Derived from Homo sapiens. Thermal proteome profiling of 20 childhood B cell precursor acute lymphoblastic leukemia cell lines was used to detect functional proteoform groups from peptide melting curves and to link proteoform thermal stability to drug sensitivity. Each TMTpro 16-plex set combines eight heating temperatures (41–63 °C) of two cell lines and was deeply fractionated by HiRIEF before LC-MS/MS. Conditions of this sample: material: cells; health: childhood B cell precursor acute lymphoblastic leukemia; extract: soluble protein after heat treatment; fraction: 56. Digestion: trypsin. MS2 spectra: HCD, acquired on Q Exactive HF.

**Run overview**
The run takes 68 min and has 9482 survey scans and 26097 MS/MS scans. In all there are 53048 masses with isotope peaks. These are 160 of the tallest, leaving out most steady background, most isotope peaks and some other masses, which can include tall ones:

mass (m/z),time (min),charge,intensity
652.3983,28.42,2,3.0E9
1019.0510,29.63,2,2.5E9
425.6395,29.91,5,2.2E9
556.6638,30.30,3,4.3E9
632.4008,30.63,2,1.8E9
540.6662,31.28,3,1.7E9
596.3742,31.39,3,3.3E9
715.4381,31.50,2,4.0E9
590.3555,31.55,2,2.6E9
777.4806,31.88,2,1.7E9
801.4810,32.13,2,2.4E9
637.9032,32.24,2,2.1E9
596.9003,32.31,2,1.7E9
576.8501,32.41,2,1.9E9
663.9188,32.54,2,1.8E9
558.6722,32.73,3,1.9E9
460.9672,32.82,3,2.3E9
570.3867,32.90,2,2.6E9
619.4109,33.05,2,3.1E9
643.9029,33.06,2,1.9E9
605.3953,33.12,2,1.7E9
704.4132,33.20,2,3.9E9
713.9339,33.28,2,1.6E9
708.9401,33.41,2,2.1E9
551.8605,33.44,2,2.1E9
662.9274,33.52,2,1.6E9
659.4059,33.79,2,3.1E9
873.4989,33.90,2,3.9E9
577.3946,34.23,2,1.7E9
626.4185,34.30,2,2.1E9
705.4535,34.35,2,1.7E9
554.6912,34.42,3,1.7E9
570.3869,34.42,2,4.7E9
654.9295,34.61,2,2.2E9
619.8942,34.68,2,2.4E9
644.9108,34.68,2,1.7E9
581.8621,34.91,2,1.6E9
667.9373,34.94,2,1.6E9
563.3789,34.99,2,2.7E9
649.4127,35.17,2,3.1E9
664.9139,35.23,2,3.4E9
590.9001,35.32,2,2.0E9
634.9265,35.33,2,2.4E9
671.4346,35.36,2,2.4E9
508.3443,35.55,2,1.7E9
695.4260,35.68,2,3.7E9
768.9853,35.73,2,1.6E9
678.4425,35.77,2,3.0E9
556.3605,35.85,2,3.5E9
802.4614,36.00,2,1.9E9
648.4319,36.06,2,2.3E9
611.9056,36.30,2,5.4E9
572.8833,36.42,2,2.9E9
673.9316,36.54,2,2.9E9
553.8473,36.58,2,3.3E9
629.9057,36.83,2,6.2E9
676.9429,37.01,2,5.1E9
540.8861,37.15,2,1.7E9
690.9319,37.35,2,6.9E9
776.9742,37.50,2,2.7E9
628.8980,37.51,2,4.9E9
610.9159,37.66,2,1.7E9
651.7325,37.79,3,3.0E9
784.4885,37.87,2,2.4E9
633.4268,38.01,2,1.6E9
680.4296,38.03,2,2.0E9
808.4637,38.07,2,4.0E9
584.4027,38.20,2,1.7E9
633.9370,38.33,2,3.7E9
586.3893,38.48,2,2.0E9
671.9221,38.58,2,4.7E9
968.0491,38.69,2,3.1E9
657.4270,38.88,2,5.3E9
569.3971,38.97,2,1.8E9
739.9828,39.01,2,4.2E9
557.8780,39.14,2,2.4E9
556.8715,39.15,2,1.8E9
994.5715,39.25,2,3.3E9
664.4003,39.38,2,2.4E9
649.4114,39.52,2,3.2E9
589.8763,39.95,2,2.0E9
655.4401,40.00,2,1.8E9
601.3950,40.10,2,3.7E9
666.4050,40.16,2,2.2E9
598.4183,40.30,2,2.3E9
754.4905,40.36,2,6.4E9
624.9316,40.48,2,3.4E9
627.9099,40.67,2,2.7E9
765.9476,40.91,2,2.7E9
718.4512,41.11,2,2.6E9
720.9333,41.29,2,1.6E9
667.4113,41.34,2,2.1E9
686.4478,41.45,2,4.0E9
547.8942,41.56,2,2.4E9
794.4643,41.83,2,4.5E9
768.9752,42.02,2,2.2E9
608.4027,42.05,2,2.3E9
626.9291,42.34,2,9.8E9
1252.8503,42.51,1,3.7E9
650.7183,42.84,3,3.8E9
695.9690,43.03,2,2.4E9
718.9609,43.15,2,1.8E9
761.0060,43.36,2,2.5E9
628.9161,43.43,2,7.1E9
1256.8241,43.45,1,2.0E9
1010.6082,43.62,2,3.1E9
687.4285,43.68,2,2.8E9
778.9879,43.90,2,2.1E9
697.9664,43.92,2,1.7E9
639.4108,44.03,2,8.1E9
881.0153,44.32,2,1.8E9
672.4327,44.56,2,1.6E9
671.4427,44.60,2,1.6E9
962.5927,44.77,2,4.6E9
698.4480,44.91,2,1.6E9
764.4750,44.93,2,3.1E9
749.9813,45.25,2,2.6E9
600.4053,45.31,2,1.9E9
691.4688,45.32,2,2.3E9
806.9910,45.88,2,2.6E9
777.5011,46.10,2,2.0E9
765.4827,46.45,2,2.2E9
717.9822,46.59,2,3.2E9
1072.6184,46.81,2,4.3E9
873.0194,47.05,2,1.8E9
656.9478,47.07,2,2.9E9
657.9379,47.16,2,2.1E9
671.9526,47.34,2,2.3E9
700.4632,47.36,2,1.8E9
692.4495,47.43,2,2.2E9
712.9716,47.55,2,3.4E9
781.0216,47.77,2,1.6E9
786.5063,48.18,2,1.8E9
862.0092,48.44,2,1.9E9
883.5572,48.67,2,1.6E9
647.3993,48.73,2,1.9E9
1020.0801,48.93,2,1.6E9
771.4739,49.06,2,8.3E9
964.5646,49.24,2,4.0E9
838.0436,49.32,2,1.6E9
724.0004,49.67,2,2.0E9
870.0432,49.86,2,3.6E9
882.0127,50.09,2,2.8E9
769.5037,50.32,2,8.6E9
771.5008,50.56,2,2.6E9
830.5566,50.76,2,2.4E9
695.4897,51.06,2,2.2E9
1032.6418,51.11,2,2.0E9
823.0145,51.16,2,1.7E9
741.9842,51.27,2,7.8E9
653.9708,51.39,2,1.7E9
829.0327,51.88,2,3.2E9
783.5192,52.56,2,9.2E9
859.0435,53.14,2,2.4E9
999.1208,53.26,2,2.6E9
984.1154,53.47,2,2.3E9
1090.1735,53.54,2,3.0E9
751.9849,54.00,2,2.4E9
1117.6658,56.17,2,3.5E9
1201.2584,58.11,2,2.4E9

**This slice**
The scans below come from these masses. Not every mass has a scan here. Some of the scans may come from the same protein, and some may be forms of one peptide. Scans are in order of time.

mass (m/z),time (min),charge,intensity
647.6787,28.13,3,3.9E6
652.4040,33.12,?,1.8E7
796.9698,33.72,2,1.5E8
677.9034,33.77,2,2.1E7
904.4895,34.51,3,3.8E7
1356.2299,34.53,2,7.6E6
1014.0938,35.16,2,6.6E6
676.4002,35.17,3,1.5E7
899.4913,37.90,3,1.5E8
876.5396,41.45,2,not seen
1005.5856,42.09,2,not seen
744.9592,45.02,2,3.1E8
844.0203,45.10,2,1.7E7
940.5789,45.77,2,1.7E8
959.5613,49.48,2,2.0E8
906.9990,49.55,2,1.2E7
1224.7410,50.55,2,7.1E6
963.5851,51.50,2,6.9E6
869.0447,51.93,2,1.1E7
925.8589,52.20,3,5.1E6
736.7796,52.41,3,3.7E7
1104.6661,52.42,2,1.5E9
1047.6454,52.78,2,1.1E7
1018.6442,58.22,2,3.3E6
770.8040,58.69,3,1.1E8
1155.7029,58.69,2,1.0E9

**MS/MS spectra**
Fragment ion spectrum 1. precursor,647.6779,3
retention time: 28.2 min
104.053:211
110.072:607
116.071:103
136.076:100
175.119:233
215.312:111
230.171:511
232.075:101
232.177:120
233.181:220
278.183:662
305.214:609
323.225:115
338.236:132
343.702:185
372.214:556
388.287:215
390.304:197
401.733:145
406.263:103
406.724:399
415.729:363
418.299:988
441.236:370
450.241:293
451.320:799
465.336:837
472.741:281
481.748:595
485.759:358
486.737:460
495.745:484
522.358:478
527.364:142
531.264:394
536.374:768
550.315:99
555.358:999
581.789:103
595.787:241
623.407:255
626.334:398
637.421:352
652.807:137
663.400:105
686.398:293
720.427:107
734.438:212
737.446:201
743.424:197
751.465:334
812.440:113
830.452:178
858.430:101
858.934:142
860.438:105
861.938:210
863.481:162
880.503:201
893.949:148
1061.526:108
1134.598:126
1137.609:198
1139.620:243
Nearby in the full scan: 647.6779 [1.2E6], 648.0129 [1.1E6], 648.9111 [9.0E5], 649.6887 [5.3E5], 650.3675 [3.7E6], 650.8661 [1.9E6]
Proposed peptide: unassigned

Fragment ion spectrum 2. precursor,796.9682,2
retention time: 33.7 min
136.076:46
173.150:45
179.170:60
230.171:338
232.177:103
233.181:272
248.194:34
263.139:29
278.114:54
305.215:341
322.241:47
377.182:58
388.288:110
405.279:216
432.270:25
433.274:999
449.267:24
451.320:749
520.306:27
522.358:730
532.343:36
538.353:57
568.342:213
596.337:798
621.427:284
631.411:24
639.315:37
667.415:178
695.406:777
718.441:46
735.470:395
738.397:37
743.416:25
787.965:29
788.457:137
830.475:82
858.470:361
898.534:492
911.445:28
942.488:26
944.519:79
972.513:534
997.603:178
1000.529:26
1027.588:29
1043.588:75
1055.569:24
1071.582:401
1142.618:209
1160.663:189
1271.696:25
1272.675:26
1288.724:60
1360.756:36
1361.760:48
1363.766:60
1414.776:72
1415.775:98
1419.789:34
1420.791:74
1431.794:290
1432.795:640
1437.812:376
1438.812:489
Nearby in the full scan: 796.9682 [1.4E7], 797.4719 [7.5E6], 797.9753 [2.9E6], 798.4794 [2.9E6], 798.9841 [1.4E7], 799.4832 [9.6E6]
Proposed peptide: [+304.2071]-QYVYNVAK[+304.2071] (confidence 99%)
From: Isovaleryl-CoA dehydrogenase, mitochondrial (IVD, P26440)
Peak annotations:
* 136.076 = immonium Y
* 263.139 = int. YV
* 278.114 = int. YN
* 305.215 = cleaved tag
* 377.182 = int. VYN
* 405.279 = a1
* 433.274 = b1
* 451.320 = y1
* 522.358 = y2
* 568.342 = a2
* 596.337 = b2
* 621.427 = y3
* 667.415 = a3
* 695.406 = b3
* 718.441 = y4-17
* 735.470 = y4
* 787.965 = precursor-18^2+
* 788.457 = precursor-17^2+
* 830.475 = a4
* 858.470 = b4
* 898.534 = y5
* 944.519 = a5
* 972.513 = b5
* 997.603 = y6
* 1043.588 = a6
* 1071.582 = b6
* 1142.618 = b7
* 1160.663 = y7

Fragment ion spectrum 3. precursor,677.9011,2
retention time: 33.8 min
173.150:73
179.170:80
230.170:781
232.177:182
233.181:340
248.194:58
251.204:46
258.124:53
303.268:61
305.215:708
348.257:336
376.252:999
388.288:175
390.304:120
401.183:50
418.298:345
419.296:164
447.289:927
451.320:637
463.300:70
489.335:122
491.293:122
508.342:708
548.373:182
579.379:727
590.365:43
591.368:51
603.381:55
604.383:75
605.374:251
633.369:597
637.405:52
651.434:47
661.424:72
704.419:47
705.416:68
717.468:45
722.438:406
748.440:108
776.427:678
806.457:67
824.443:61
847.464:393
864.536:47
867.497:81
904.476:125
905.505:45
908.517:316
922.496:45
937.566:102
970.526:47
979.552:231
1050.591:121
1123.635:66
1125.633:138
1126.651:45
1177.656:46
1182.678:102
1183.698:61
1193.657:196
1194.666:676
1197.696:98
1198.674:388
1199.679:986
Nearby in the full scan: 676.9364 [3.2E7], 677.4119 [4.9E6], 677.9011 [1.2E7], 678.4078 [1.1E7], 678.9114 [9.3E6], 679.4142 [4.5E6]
Proposed peptide: [+304.2071]-AAWE[+14.0157]AGK[+304.2071] (confidence 90%)
From: Acetyl-CoA acetyltransferase, mitochondrial (ACAT1, P24752)
Peak annotations:
* 258.124 = int. AW
* 305.215 = cleaved tag
* 348.257 = a1
* 376.252 = b1
* 401.183 = int. AWE[+14.0157]
* 419.296 = a2
* 447.289 = b2
* 451.320 = y1
* 508.342 = y2
* 579.379 = y3
* 605.374 = a3
* 633.369 = b3
* 705.416 = y4-17
* 722.438 = y4
* 776.427 = b4
* 847.464 = b5
* 908.517 = y5
* 979.552 = y6

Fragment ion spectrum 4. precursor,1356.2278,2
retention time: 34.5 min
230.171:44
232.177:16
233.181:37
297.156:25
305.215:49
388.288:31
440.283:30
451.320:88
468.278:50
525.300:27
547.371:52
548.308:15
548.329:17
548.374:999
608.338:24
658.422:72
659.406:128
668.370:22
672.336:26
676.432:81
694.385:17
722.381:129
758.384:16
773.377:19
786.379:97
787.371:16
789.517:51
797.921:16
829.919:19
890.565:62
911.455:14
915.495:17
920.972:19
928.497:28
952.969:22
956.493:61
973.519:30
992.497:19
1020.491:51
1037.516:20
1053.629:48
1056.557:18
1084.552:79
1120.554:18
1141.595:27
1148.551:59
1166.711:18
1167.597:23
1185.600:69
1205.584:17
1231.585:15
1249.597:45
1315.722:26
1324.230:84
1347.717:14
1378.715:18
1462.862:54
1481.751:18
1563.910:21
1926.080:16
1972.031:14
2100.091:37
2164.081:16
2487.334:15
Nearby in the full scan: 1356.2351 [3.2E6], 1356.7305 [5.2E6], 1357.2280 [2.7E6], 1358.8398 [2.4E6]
Proposed peptide: [+304.2071]-YGM[+15.9949]NPHQTPAQLYTLQPK[+304.2071] (confidence 99%)
From: Bifunctional purine biosynthesis protein ATIC (ATIC, P31939)
Peak annotations:
* 297.156 = int. PAQ
* 305.215 = cleaved tag
* 440.283 = a1
* 451.320 = y1
* 468.278 = b1
* 525.300 = b2
* 548.374 = y2
* 608.338 = b3-64
* 658.422 = y3-18
* 659.406 = y3-17
* 672.336 = b3
* 676.432 = y3
* 722.381 = b4-64
* 758.384 = a4
* 773.377 = b11^2+
* 786.379 = b4
* 789.517 = y4
* 829.919 = b12^2+
* 890.565 = y5
* 911.455 = b13^2+
* 952.969 = b14-18^2+
* 956.493 = b6-64
* 992.497 = a6
* 1020.491 = b6
* 1053.629 = y6
* 1084.552 = b7-64
* 1120.554 = a7
* 1148.551 = b7
* 1166.711 = y7
* 1185.600 = b8-64
* 1231.585 = b8-18
* 1249.597 = b8
* 1324.230 = precursor-64^2+
* 1347.717 = precursor-17^2+
* 1462.862 = y10
* 1481.751 = b11-64
* 1563.910 = y11
* 1926.080 = y14
* 1972.031 = b15-64
* 2100.091 = b16-64
* 2164.081 = b16

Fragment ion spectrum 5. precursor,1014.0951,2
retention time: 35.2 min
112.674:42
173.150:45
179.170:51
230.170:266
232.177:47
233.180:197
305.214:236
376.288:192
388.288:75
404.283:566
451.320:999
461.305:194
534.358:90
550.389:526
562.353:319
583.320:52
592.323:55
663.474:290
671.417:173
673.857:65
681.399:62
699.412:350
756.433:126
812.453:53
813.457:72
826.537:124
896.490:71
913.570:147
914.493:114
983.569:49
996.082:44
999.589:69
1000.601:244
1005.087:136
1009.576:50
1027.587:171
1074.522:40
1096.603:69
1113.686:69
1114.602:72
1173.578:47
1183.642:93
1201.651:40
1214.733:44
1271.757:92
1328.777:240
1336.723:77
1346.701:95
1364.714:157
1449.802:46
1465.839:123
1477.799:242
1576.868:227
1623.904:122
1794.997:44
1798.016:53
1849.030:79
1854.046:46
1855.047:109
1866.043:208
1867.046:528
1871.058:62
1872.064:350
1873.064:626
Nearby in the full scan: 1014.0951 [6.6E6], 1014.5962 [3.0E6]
Proposed peptide: [+304.2071]-VGTHGGTLSSYIVK[+304.2071] (confidence 99%)
From: WD repeat-containing protein 70 (WDR70, Q9NW82)
Peak annotations:
* 305.214 = cleaved tag
* 376.288 = a1
* 404.283 = b1
* 451.320 = y1
* 461.305 = b2
* 534.358 = a3
* 550.389 = y2
* 562.353 = b3
* 592.323 = b10-18^2+
* 663.474 = y3
* 671.417 = a4
* 673.857 = b11-18^2+
* 681.399 = b4-18
* 699.412 = b4
* 756.433 = b5
* 812.453 = y13^2+
* 813.457 = b6
* 826.537 = y4
* 896.490 = b7-18
* 913.570 = y5
* 983.569 = y6-17
* 999.589 = a8
* 1000.601 = y6
* 1005.087 = precursor-18^2+
* 1009.576 = b8-18
* 1027.587 = b8
* 1096.603 = b9-18
* 1113.686 = y7
* 1183.642 = b10-18
* 1201.651 = b10
* 1214.733 = y8
* 1271.757 = y9
* 1328.777 = y10
* 1336.723 = a11
* 1346.701 = b11-18
* 1364.714 = b11
* 1449.802 = a12
* 1465.839 = y11
* 1477.799 = b12
* 1576.868 = b13
* 1623.904 = y13

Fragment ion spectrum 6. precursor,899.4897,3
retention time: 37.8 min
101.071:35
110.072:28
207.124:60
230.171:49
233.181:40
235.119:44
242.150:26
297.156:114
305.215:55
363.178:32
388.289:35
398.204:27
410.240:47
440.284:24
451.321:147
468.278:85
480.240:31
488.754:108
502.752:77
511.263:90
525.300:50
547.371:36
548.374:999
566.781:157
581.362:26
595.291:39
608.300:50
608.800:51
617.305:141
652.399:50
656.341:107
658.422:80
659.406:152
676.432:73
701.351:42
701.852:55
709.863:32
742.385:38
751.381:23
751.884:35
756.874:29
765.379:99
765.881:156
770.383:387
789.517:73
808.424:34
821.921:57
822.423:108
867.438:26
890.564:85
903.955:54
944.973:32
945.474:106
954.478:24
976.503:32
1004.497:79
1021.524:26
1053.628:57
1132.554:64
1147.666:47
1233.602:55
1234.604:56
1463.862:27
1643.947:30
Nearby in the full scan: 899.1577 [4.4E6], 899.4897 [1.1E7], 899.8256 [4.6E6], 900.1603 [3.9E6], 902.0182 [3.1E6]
Proposed peptide: [+304.2071]-YGMNPHQTPAQLYTLQPK[+304.2071] selected as M+1 (confidence 85%)
From: Bifunctional purine biosynthesis protein ATIC (ATIC, P31939)
Peak annotations:
* 101.071 = immonium Q
* 110.072 = immonium H
* 207.124 = int. PH-28
* 235.119 = int. PH
* 242.150 = int. QL
* 297.156 = int. PAQ
* 305.215 = cleaved tag
* 363.178 = int. PHQ
* 398.204 = int. QTPA
* 410.240 = int. PAQL
* 440.284 = a1
* 451.321 = y1
* 468.278 = b1
* 502.752 = b6^2+
* 525.300 = b2
* 548.374 = y2
* 566.781 = b7^2+
* 608.300 = b8-18^2+
* 608.800 = b8-18^2+ isotope
* 617.305 = b8^2+
* 656.341 = b3
* 658.422 = y3-18
* 659.406 = y3-17
* 676.432 = y3
* 701.351 = b10^2+
* 701.852 = b10^2+ isotope
* 742.385 = a4
* 765.379 = b11^2+
* 765.881 = b11^2+ isotope
* 770.383 = b4
* 789.517 = y4
* 821.921 = b12^2+
* 822.423 = b12^2+ isotope
* 867.438 = b5
* 890.564 = y5
* 944.973 = b14-18^2+
* 945.474 = b14-18^2+ isotope
* 976.503 = a6
* 1004.497 = b6
* 1053.628 = y6
* 1132.554 = b7
* 1233.602 = b8
* 1234.604 = b8 isotope

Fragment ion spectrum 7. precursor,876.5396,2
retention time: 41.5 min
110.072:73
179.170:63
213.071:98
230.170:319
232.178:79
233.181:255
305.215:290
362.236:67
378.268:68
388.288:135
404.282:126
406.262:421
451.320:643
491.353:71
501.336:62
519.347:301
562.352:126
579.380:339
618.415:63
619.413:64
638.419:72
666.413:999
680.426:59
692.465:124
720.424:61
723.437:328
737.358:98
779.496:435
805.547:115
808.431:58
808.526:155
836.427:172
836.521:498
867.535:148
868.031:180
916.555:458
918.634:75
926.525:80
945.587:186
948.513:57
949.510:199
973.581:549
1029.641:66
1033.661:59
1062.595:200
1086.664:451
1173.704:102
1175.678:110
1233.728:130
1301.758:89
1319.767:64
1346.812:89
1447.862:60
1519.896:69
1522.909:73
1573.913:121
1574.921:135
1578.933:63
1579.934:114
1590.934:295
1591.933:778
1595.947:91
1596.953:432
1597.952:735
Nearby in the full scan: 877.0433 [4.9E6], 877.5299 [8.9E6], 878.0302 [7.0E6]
Proposed peptide: [+304.2071]-TLFGLHLSQK[+304.2071] (confidence 99%)
From: Bifunctional purine biosynthesis protein ATIC (ATIC, P31939)
Peak annotations:
* 110.072 = immonium H
* 305.215 = cleaved tag
* 378.268 = a1
* 406.262 = b1
* 451.320 = y1
* 491.353 = a2
* 501.336 = b2-18
* 519.347 = b2
* 562.352 = y2-17
* 579.380 = y2
* 638.419 = a3
* 666.413 = b3
* 723.437 = b4
* 779.496 = y4
* 808.526 = a5
* 836.521 = b5
* 867.535 = precursor-18^2+
* 868.031 = precursor-17^2+
* 916.555 = y5
* 945.587 = a6
* 973.581 = b6
* 1029.641 = y6
* 1086.664 = b7
* 1173.704 = b8
* 1233.728 = y8
* 1301.758 = b9
* 1346.812 = y9

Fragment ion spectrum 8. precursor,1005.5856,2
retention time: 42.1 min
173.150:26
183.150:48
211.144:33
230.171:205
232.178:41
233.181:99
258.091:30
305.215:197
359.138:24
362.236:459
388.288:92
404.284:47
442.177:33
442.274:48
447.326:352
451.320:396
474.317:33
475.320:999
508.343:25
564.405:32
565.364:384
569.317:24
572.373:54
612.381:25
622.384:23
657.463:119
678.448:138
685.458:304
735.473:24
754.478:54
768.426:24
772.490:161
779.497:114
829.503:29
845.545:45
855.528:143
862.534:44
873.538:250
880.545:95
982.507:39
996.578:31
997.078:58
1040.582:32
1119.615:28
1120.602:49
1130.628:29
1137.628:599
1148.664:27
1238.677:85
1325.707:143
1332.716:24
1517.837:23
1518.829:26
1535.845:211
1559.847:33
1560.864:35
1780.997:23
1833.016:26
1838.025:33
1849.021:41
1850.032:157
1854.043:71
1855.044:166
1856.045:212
Proposed peptide: [+304.2071]-GLPISTPC[+57.0215]TTINK[+304.2071] (confidence 99%)
From: Acetyl-CoA acetyltransferase, mitochondrial (ACAT1, P24752)
Peak annotations:
* 183.150 = int. LP-28
* 211.144 = int. LP
* 258.091 = int. PC[+57.0215]
* 305.215 = cleaved tag
* 359.138 = int. TPC[+57.0215]
* 362.236 = b1
* 447.326 = a2
* 451.320 = y1
* 475.320 = b2
* 565.364 = y2
* 569.317 = y7^2+
* 572.373 = b3
* 657.463 = a4
* 678.448 = y3
* 685.458 = b4
* 754.478 = b5-18
* 768.426 = y11^2+
* 772.490 = b5
* 779.497 = y4
* 845.545 = a6
* 855.528 = b6-18
* 862.534 = y5-18
* 873.538 = b6
* 880.545 = y5
* 996.578 = precursor-18^2+
* 997.078 = precursor-17^2+
* 1040.582 = y6
* 1119.615 = y7-18
* 1120.602 = y7-17
* 1130.628 = b8
* 1137.628 = y7
* 1238.677 = y8
* 1325.707 = y9
* 1332.716 = b10
* 1517.837 = y11-18
* 1518.829 = y11-17
* 1535.845 = y11
* 1559.847 = b12
* 1560.864 = b12 isotope

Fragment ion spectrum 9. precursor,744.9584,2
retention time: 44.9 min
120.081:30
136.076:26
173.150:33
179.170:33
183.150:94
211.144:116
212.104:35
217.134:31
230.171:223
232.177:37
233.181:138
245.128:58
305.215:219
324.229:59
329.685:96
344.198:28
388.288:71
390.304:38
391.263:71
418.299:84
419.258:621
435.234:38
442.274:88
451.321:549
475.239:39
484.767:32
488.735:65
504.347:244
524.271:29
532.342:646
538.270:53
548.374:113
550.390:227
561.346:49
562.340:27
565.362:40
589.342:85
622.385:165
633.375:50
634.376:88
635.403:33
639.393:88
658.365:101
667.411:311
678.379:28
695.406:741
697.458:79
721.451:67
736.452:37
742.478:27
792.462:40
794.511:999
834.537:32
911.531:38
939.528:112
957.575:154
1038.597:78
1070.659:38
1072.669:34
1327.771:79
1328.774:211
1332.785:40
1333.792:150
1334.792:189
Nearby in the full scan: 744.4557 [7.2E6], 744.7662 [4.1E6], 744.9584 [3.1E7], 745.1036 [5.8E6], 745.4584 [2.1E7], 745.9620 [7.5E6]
Proposed peptide: [+304.2071]-NLYPFVK[+304.2071] (confidence 99%)
From: Bifunctional purine biosynthesis protein ATIC (ATIC, P31939)
Peak annotations:
* 120.081 = immonium F
* 136.076 = immonium Y
* 217.134 = int. PF-28
* 245.128 = int. PF
* 305.215 = cleaved tag
* 344.198 = int. PFV
* 391.263 = a1
* 419.258 = b1
* 451.321 = y1
* 504.347 = a2
* 532.342 = b2
* 550.390 = y2
* 667.411 = a3
* 678.379 = b3-17
* 695.406 = b3
* 697.458 = y3
* 736.452 = precursor-17^2+
* 792.462 = b4
* 794.511 = y4
* 911.531 = a5
* 939.528 = b5
* 957.575 = y5
* 1038.597 = b6
* 1070.659 = y6

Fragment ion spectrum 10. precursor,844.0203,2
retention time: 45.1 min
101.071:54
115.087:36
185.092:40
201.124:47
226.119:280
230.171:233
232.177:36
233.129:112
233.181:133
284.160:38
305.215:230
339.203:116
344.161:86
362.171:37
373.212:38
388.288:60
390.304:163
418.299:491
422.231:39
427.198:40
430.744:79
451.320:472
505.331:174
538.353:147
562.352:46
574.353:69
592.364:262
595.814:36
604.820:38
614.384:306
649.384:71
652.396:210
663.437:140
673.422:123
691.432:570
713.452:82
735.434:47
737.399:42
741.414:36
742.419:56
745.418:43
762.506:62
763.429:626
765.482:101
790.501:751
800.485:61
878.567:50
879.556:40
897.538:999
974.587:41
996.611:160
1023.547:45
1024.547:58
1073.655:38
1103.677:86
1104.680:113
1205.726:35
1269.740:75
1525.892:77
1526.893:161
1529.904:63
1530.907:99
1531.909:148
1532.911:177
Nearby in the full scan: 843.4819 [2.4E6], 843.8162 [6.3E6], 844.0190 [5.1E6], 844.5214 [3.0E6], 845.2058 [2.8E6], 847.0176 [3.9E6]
Proposed peptide: [+304.2071]-LSSVVPSVYK[+304.2071] (confidence 99%)
From: Vasculin-like protein 1 (GPBP1L1, Q9HC44)
Peak annotations:
* 185.092 = int. PS
* 284.160 = int. VPS
* 305.215 = cleaved tag
* 373.212 = int. SSVV
* 390.304 = a1
* 418.299 = b1
* 451.320 = y1
* 505.331 = b2
* 574.353 = b3-18
* 592.364 = b3
* 614.384 = y2
* 663.437 = a4
* 673.422 = b4-18
* 691.432 = b4
* 713.452 = y3
* 762.506 = a5
* 790.501 = b5
* 800.485 = y4
* 897.538 = y5
* 974.587 = b7
* 996.611 = y6
* 1073.655 = b8
* 1269.740 = y9

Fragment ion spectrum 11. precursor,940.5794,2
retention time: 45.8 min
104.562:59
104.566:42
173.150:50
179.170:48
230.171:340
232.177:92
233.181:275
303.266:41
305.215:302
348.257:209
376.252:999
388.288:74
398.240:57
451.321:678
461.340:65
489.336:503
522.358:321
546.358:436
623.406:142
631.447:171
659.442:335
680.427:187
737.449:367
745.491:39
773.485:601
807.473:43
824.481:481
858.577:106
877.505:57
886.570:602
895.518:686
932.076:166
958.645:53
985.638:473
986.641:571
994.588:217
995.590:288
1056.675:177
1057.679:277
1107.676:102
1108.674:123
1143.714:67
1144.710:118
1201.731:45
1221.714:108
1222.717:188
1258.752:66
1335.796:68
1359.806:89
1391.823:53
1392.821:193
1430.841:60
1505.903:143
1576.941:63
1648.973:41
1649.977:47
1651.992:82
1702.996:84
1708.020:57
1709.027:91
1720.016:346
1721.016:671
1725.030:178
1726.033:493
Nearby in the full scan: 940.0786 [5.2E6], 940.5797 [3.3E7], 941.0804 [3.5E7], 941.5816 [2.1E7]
Proposed peptide: [+304.2071]-ALGLNLVASGGTAK[+304.2071] (confidence 99%)
From: Bifunctional purine biosynthesis protein ATIC (ATIC, P31939)
Peak annotations:
* 305.215 = cleaved tag
* 348.257 = a1
* 376.252 = b1
* 398.240 = int. LGLN
* 451.321 = y1
* 461.340 = a2
* 489.336 = b2
* 522.358 = y2
* 546.358 = b3
* 623.406 = y3
* 631.447 = a4
* 659.442 = b4
* 680.427 = y4
* 737.449 = y5
* 745.491 = a5
* 773.485 = b5
* 824.481 = y6
* 858.577 = a6
* 877.505 = y7-18
* 886.570 = b6
* 895.518 = y7
* 985.638 = b7
* 986.641 = b7 isotope
* 994.588 = y8
* 1056.675 = b8
* 1107.676 = y9
* 1108.674 = y9 isotope
* 1143.714 = b9
* 1221.714 = y10
* 1391.823 = y12

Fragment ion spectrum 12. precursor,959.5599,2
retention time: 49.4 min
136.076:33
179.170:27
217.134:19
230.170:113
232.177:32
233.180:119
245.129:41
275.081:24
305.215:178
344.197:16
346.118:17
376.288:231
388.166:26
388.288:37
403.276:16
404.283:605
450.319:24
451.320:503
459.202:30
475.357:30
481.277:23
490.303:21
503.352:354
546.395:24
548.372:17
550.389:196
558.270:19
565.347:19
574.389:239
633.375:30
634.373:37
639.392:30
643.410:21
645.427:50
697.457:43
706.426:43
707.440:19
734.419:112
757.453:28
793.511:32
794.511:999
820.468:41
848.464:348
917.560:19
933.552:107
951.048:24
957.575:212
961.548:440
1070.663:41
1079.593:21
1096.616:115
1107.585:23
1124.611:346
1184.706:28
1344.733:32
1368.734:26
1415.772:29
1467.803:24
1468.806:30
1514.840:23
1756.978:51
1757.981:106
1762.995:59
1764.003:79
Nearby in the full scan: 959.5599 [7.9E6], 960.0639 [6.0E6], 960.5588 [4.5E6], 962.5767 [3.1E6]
Relative to scan 9, the neutral mass is about 429.20 Da heavier. Recurring here: that scan's y1, y2, y3, y4, y5 and y6. Shifted by that mass: scan 9's b1 to 848.464 (b5 here), b2 to 961.548 (b6 here), b3 to 1124.611 (b7 here), b5 to 1368.734 (b9 here), b6 to 1467.803 (b10 here).
Proposed peptide: [+304.2071]-VVAC[+57.0215]NLYPFVK[+304.2071] (confidence 99%)
From: Bifunctional purine biosynthesis protein ATIC (ATIC, P31939)
Peak annotations:
* 136.076 = immonium Y
* 217.134 = int. PF-28
* 245.129 = int. PF
* 275.081 = int. C[+57.0215]N
* 305.215 = cleaved tag
* 344.197 = int. PFV
* 346.118 = int. AC[+57.0215]N
* 376.288 = a1
* 388.166 = int. C[+57.0215]NL
* 404.283 = b1
* 451.320 = y1
* 459.202 = int. AC[+57.0215]NL
* 475.357 = a2
* 503.352 = b2
* 546.395 = a3
* 550.389 = y2
* 574.389 = b3
* 697.457 = y3
* 706.426 = a4
* 734.419 = b4
* 794.511 = y4
* 820.468 = a5
* 848.464 = b5
* 933.552 = a6
* 951.048 = precursor-17^2+
* 957.575 = y5
* 961.548 = b6
* 1070.663 = y6
* 1096.616 = a7
* 1107.585 = b7-17
* 1124.611 = b7
* 1184.706 = y7
* 1344.733 = y8
* 1368.734 = b9
* 1415.772 = y9
* 1467.803 = b10
* 1468.806 = b10 isotope
* 1514.840 = y10

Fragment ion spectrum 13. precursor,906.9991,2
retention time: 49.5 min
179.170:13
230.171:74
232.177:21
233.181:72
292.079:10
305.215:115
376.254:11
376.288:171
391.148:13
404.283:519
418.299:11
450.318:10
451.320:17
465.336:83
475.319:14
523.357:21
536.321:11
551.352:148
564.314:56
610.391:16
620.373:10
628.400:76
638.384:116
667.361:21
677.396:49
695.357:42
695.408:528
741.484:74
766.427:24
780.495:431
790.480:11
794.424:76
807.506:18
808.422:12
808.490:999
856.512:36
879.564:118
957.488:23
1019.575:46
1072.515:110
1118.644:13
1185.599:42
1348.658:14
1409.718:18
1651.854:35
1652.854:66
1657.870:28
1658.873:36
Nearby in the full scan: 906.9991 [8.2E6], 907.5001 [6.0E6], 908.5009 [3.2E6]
Proposed peptide: no confident match

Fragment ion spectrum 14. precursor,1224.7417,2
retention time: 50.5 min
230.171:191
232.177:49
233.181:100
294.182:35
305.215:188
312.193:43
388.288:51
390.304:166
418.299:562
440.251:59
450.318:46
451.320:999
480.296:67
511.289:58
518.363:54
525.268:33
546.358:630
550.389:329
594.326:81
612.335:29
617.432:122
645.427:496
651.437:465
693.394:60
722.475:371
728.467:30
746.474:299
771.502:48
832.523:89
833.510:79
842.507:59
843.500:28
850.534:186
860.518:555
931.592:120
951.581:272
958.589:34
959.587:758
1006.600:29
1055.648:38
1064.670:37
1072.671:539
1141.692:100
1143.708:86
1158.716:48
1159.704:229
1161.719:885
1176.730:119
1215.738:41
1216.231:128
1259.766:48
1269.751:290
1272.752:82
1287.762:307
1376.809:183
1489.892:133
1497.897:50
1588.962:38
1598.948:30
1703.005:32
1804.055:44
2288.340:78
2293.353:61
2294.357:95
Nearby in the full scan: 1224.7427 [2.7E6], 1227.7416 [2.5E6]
Proposed peptide: [+304.2071]-LQVTNVLSQPLTQATVK[+304.2071] (confidence 99%)
From: Dolichyl-diphosphooligosaccharide--protein glycosyltransferase subunit 2 (RPN2, P04844)
Peak annotations:
* 294.182 = int. PLT-18
* 305.215 = cleaved tag
* 312.193 = int. PLT
* 390.304 = a1
* 418.299 = b1
* 440.251 = int. QPLT
* 451.320 = y1
* 511.289 = int. PLTQA
* 518.363 = a2
* 546.358 = b2
* 550.389 = y2
* 612.335 = int. PLTQAT
* 617.432 = a3
* 645.427 = b3
* 651.437 = y3
* 722.475 = y4
* 728.467 = b4-18
* 746.474 = b4
* 832.523 = y5-18
* 833.510 = y5-17
* 842.507 = b5-18
* 850.534 = y5
* 860.518 = b5
* 931.592 = a6
* 951.581 = y6
* 959.587 = b6
* 1055.648 = b7-17
* 1064.670 = y7
* 1072.671 = b7
* 1141.692 = b8-18
* 1143.708 = y8-18
* 1159.704 = b8
* 1161.719 = y8
* 1215.738 = precursor-18^2+
* 1216.231 = precursor-17^2+
* 1259.766 = a9
* 1269.751 = b9-18
* 1272.752 = y9-17
* 1287.762 = b9
* 1376.809 = y10
* 1489.892 = y11
* 1497.897 = b11
* 1588.962 = y12
* 1598.948 = b12
* 1703.005 = y13
* 1804.055 = y14

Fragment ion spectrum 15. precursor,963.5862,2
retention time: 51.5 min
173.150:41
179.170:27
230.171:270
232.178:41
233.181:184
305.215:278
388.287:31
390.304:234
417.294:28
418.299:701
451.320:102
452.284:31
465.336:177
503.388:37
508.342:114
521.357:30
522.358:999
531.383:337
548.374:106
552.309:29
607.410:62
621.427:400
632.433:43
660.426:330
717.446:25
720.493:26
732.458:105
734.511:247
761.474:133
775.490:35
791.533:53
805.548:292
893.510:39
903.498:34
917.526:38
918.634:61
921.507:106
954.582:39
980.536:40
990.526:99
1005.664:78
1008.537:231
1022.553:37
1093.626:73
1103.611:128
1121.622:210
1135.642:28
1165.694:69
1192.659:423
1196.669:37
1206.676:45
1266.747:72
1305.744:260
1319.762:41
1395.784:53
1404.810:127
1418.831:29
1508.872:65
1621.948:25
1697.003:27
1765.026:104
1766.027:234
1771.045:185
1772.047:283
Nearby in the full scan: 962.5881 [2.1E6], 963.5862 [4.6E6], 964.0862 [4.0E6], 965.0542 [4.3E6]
Proposed peptide: [+304.2071]-LLETC[+71.0371]SIALVGK[+304.2071] (confidence 75%)
From: CTP synthase 1 (CTPS1, P17812), if the peptide is right
Peak annotations:
* 305.215 = cleaved tag
* 390.304 = a1
* 418.299 = b1
* 451.320 = y1
* 503.388 = a2
* 508.342 = y2
* 531.383 = b2
* 607.410 = y3
* 632.433 = a3
* 660.426 = b3
* 720.493 = y4
* 761.474 = b4
* 791.533 = y5
* 954.582 = precursor-18^2+
* 1022.553 = b6
* 1135.642 = b7
* 1165.694 = y8
* 1206.676 = b8
* 1266.747 = y9
* 1319.762 = b9
* 1395.784 = y10
* 1418.831 = b10
* 1508.872 = y11

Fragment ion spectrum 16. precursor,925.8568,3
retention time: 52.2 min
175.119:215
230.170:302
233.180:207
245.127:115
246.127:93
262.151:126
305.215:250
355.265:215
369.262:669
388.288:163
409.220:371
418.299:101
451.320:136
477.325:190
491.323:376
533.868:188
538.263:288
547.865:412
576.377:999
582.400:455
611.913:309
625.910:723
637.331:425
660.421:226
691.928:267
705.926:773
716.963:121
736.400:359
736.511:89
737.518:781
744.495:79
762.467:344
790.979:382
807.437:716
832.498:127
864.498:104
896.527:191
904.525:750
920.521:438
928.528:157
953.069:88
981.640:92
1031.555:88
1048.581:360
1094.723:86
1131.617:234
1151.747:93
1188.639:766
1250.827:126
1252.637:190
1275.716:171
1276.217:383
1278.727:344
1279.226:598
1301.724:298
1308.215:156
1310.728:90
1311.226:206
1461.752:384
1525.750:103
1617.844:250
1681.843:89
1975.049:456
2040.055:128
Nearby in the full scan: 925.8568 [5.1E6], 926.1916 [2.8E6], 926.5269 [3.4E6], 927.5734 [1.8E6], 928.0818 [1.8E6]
Proposed peptide: [+304.2071]-K[+304.2071]PFLGVC[+57.0215]LGM[+15.9949]QLAVVEFSR (confidence 99%)
From: CTP synthase 1 (CTPS1, P17812)
Peak annotations:
* 175.119 = y1
* 245.127 = y2-17
* 262.151 = y2
* 305.215 = cleaved tag
* 369.262 = b1^2+
* 409.220 = y3
* 491.323 = b3^2+
* 538.263 = y4
* 547.865 = b4^2+
* 576.377 = b5^2+
* 625.910 = b6^2+
* 637.331 = y5
* 705.926 = b7^2+
* 736.400 = y6
* 737.518 = b1
* 762.467 = b8^2+
* 790.979 = b9^2+
* 807.437 = y7
* 864.498 = b10^2+
* 904.525 = precursor-64^3+
* 920.521 = y8
* 928.528 = b11^2+
* 981.640 = b3
* 1031.555 = y9-17
* 1048.581 = y9
* 1094.723 = b4
* 1131.617 = y10-64
* 1151.747 = b5
* 1188.639 = y11-64
* 1252.637 = y11
* 1301.724 = y12-64
* 1461.752 = y13-64
* 1525.750 = y13
* 1617.844 = y15-64
* 1681.843 = y15
* 1975.049 = y18-64

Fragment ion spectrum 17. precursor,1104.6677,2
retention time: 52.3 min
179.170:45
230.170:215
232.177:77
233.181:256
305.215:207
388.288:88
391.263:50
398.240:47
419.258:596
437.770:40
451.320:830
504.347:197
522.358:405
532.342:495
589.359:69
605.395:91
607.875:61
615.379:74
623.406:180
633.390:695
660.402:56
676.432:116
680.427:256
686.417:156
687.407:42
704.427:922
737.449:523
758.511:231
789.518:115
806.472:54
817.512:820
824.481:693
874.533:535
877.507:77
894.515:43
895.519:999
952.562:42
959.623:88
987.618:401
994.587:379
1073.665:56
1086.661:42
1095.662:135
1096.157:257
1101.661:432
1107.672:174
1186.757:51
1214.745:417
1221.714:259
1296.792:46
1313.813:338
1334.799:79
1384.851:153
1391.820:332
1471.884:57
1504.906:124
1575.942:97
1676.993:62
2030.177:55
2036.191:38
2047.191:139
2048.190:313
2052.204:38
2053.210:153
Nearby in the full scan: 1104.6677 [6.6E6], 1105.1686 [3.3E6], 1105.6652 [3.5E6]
Against scan 11, this peptide measures about 328.18 Da heavier. The peaks in common include scan 11's y4, y5, y6, y7, y8, y9, y10 and y12. Moved by the same mass: that scan's b1 to 704.427 (b4 here), b2 to 817.512 (b5 here), b3 to 874.533 (b6 here), b4 to 987.618 (b7 here), b5 to 1101.661 (b8 here).
Proposed peptide: [+304.2071]-NLTALGLNLVASGGTAK[+304.2071] (confidence 99%)
From: Bifunctional purine biosynthesis protein ATIC (ATIC, P31939)
Peak annotations:
* 305.215 = cleaved tag
* 391.263 = a1
* 398.240 = int. LGLN
* 419.258 = b1
* 451.320 = y1
* 504.347 = a2
* 522.358 = y2
* 532.342 = b2
* 605.395 = a3
* 615.379 = b3-18
* 623.406 = y3
* 633.390 = b3
* 676.432 = a4
* 680.427 = y4
* 686.417 = b4-18
* 687.407 = b4-17
* 704.427 = b4
* 737.449 = y5
* 789.518 = a5
* 806.472 = y6-18
* 817.512 = b5
* 824.481 = y6
* 874.533 = b6
* 877.507 = y7-18
* 895.519 = y7
* 959.623 = a7
* 987.618 = b7
* 994.587 = y8
* 1073.665 = a8
* 1095.662 = precursor-18^2+
* 1096.157 = precursor-17^2+
* 1101.661 = b8
* 1107.672 = y9
* 1186.757 = a9
* 1214.745 = b9
* 1221.714 = y10
* 1296.792 = b10-17
* 1313.813 = b10
* 1334.799 = y11
* 1384.851 = b11
* 1391.820 = y12
* 1471.884 = b12
* 1504.906 = y13
* 1575.942 = y14
* 1676.993 = y15

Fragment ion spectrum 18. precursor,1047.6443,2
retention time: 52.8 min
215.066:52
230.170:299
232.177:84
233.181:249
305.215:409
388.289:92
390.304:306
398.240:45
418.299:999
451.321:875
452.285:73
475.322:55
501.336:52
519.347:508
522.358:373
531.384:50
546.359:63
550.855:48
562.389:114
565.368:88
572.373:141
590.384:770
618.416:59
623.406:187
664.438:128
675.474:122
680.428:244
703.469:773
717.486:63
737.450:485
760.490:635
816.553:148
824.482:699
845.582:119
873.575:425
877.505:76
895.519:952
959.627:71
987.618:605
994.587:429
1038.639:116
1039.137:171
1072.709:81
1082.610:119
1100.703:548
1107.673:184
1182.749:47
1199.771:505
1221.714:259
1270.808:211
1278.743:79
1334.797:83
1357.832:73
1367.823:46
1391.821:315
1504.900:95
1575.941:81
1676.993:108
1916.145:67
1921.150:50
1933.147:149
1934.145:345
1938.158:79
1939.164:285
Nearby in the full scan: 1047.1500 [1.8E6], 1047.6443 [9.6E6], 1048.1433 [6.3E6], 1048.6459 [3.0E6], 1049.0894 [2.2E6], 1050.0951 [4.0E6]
Relative to scan 17, the neutral mass is about 114.05 Da lighter. Recurring here: that scan's y8, y9, y10, y11, y12, y13, y14 and y15. Shifted by that mass: that scan's b2 to 418.299 (b1 here), b3 to 519.347 (b2 here), b4 to 590.384 (b3 here), b5 to 703.469 (b4 here), b6 to 760.490 (b5 here).
Proposed peptide: [+304.2071]-LTALGLNLVASGGTAK[+304.2071] (confidence 99%)
From: Bifunctional purine biosynthesis protein ATIC (ATIC, P31939)
Peak annotations:
* 305.215 = cleaved tag
* 390.304 = a1
* 398.240 = int. LGLN
* 418.299 = b1
* 451.321 = y1
* 501.336 = b2-18
* 519.347 = b2
* 522.358 = y2
* 562.389 = a3
* 572.373 = b3-18
* 590.384 = b3
* 623.406 = y3
* 675.474 = a4
* 680.428 = y4
* 703.469 = b4
* 737.450 = y5
* 760.490 = b5
* 824.482 = y6
* 845.582 = a6
* 873.575 = b6
* 877.505 = y7-18
* 895.519 = y7
* 959.627 = a7
* 987.618 = b7
* 994.587 = y8
* 1038.639 = precursor-18^2+
* 1039.137 = precursor-17^2+
* 1072.709 = a8
* 1100.703 = b8
* 1107.673 = y9
* 1182.749 = b9-17
* 1199.771 = b9
* 1221.714 = y10
* 1270.808 = b10
* 1334.797 = y11
* 1357.832 = b11
* 1391.821 = y12
* 1504.900 = y13
* 1575.941 = y14
* 1676.993 = y15

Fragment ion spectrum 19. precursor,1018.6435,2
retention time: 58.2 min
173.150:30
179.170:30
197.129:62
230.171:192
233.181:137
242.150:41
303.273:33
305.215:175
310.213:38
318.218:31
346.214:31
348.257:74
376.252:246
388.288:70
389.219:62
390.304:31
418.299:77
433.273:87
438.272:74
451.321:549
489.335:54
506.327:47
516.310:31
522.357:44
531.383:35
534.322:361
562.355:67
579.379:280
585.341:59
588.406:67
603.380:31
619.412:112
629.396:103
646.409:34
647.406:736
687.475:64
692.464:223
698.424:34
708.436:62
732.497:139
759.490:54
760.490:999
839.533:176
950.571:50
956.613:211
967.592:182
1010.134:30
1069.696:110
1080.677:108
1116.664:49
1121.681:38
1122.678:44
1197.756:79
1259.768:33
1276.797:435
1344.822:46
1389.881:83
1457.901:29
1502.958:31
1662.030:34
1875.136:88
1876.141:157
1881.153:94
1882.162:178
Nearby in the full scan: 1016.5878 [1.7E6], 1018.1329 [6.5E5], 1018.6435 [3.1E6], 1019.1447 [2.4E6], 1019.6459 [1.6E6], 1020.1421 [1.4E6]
Proposed peptide: [+304.2071]-AGTLLPVIQFLQK[+304.2071] (confidence 99%)
From: Periodic tryptophan protein 2 homolog (PWP2, Q15269)
Peak annotations:
* 197.129 = int. PV
* 242.150 = int. IQ
* 305.215 = cleaved tag
* 310.213 = int. LPV
* 348.257 = a1
* 376.252 = b1
* 389.219 = int. IQF
* 433.273 = b2
* 438.272 = int. PVIQ
* 451.321 = y1
* 506.327 = a3
* 516.310 = b3-18
* 534.322 = b3
* 562.355 = y2-17
* 579.379 = y2
* 585.341 = int. PVIQF
* 619.412 = a4
* 629.396 = b4-18
* 647.406 = b4
* 692.464 = y3
* 698.424 = int. PVIQFL
* 732.497 = a5
* 760.490 = b5
* 839.533 = y4
* 950.571 = y5-17
* 956.613 = b7
* 967.592 = y5
* 1010.134 = precursor-17^2+
* 1069.696 = b8
* 1080.677 = y6
* 1197.756 = b9
* 1259.768 = y8-17
* 1276.797 = y8
* 1344.822 = b10
* 1389.881 = y9
* 1457.901 = b11
* 1502.958 = y10

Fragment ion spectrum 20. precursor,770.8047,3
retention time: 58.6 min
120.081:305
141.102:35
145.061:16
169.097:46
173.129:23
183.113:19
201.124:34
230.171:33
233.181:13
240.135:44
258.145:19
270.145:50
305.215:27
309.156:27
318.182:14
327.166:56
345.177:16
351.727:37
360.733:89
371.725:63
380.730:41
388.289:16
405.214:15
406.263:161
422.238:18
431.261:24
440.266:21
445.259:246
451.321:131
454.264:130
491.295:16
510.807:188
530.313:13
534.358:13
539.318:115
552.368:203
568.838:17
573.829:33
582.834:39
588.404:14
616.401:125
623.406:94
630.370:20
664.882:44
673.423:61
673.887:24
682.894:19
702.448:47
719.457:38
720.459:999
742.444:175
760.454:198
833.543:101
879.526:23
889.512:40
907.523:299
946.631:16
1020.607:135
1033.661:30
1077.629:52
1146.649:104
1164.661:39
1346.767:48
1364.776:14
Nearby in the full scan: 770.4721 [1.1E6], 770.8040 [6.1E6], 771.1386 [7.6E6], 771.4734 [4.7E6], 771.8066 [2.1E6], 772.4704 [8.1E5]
Proposed peptide: [+304.2071]-TPIGSFLGSLSLLPATK[+304.2071] (confidence 99%)
From: Acetyl-CoA acetyltransferase, mitochondrial (ACAT1, P24752)
Peak annotations:
* 120.081 = immonium F
* 141.102 = int. PA-28
* 145.061 = int. GS
* 169.097 = int. PA
* 173.129 = int. SL-28
* 183.113 = int. SL-18
* 201.124 = int. SL
* 240.135 = int. IGS-18
* 258.145 = int. IGS
* 270.145 = int. PAT
* 305.215 = cleaved tag
* 318.182 = int. FLG
* 345.177 = int. GSLS
* 351.727 = y4-18^2+
* 360.733 = y4^2+
* 405.214 = int. IGSF
* 406.263 = b1
* 451.321 = y1
* 534.358 = y2-18
* 552.368 = y2
* 588.404 = a3
* 616.401 = b3
* 623.406 = y3
* 673.423 = b4
* 702.448 = y11^2+
* 720.459 = y4
* 742.444 = b5-18
* 760.454 = b5
* 833.543 = y5
* 879.526 = a6
* 889.512 = b6-18
* 907.523 = b6
* 946.631 = y6
* 1020.607 = b7
* 1033.661 = y7
* 1077.629 = b8
* 1146.649 = b9-18
* 1164.661 = b9
* 1346.767 = b11-18
* 1364.776 = b11

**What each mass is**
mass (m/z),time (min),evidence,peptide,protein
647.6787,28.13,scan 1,unknown,-
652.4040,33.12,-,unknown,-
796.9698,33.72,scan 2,[+304.2071]-QYVYNVAK[+304.2071],IVD
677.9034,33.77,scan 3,[+304.2071]-AAWE[+14.0157]AGK[+304.2071],ACAT1
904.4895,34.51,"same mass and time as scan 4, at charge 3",[+304.2071]-YGM[+15.9949]NPHQTPAQLYTLQPK[+304.2071],ATIC
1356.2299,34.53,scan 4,[+304.2071]-YGM[+15.9949]NPHQTPAQLYTLQPK[+304.2071],ATIC
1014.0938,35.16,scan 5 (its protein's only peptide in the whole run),[+304.2071]-VGTHGGTLSSYIVK[+304.2071],WDR70 (rests on one peptide)
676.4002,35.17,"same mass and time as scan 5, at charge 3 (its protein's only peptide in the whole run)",[+304.2071]-VGTHGGTLSSYIVK[+304.2071],WDR70 (rests on one peptide)
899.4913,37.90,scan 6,[+304.2071]-YGMNPHQTPAQLYTLQPK[+304.2071] selected as M+1,ATIC
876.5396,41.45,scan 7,[+304.2071]-TLFGLHLSQK[+304.2071],ATIC
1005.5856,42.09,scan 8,[+304.2071]-GLPISTPC[+57.0215]TTINK[+304.2071],ACAT1
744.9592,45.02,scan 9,[+304.2071]-NLYPFVK[+304.2071],ATIC
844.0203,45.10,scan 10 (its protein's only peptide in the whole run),[+304.2071]-LSSVVPSVYK[+304.2071],GPBP1L1 (rests on one peptide)
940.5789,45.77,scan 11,[+304.2071]-ALGLNLVASGGTAK[+304.2071],ATIC
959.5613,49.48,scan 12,[+304.2071]-VVAC[+57.0215]NLYPFVK[+304.2071],ATIC
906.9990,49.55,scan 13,unknown,-
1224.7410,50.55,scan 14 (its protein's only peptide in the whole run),[+304.2071]-LQVTNVLSQPLTQATVK[+304.2071],RPN2 (rests on one peptide)
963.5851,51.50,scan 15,[+304.2071]-LLETC[+71.0371]SIALVGK[+304.2071] (uncertain),"CTPS1, if the peptide is right"
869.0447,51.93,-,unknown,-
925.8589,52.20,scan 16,[+304.2071]-K[+304.2071]PFLGVC[+57.0215]LGM[+15.9949]QLAVVEFSR,CTPS1
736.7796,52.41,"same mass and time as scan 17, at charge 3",[+304.2071]-NLTALGLNLVASGGTAK[+304.2071],ATIC
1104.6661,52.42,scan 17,[+304.2071]-NLTALGLNLVASGGTAK[+304.2071],ATIC
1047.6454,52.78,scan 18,[+304.2071]-LTALGLNLVASGGTAK[+304.2071],ATIC
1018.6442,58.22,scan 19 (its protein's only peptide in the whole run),[+304.2071]-AGTLLPVIQFLQK[+304.2071],PWP2 (rests on one peptide)
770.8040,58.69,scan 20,[+304.2071]-TPIGSFLGSLSLLPATK[+304.2071],ACAT1
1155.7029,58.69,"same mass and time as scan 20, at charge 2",[+304.2071]-TPIGSFLGSLSLLPATK[+304.2071],ACAT1

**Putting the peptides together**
- Scans 3, 8 and 20: 3 peptides of Acetyl-CoA acetyltransferase, mitochondrial (ACAT1, P24752). These scans cover residues 50-66, 112-124 and 224-230 of its 427 residues.
- Scans 4, 6, 7, 9, 11, 12, 17 and 18: 7 peptides of Bifunctional purine biosynthesis protein ATIC (ATIC, P31939). These scans cover residues 23-39, 98-108, 208-225 and 380-389 of its 592 residues.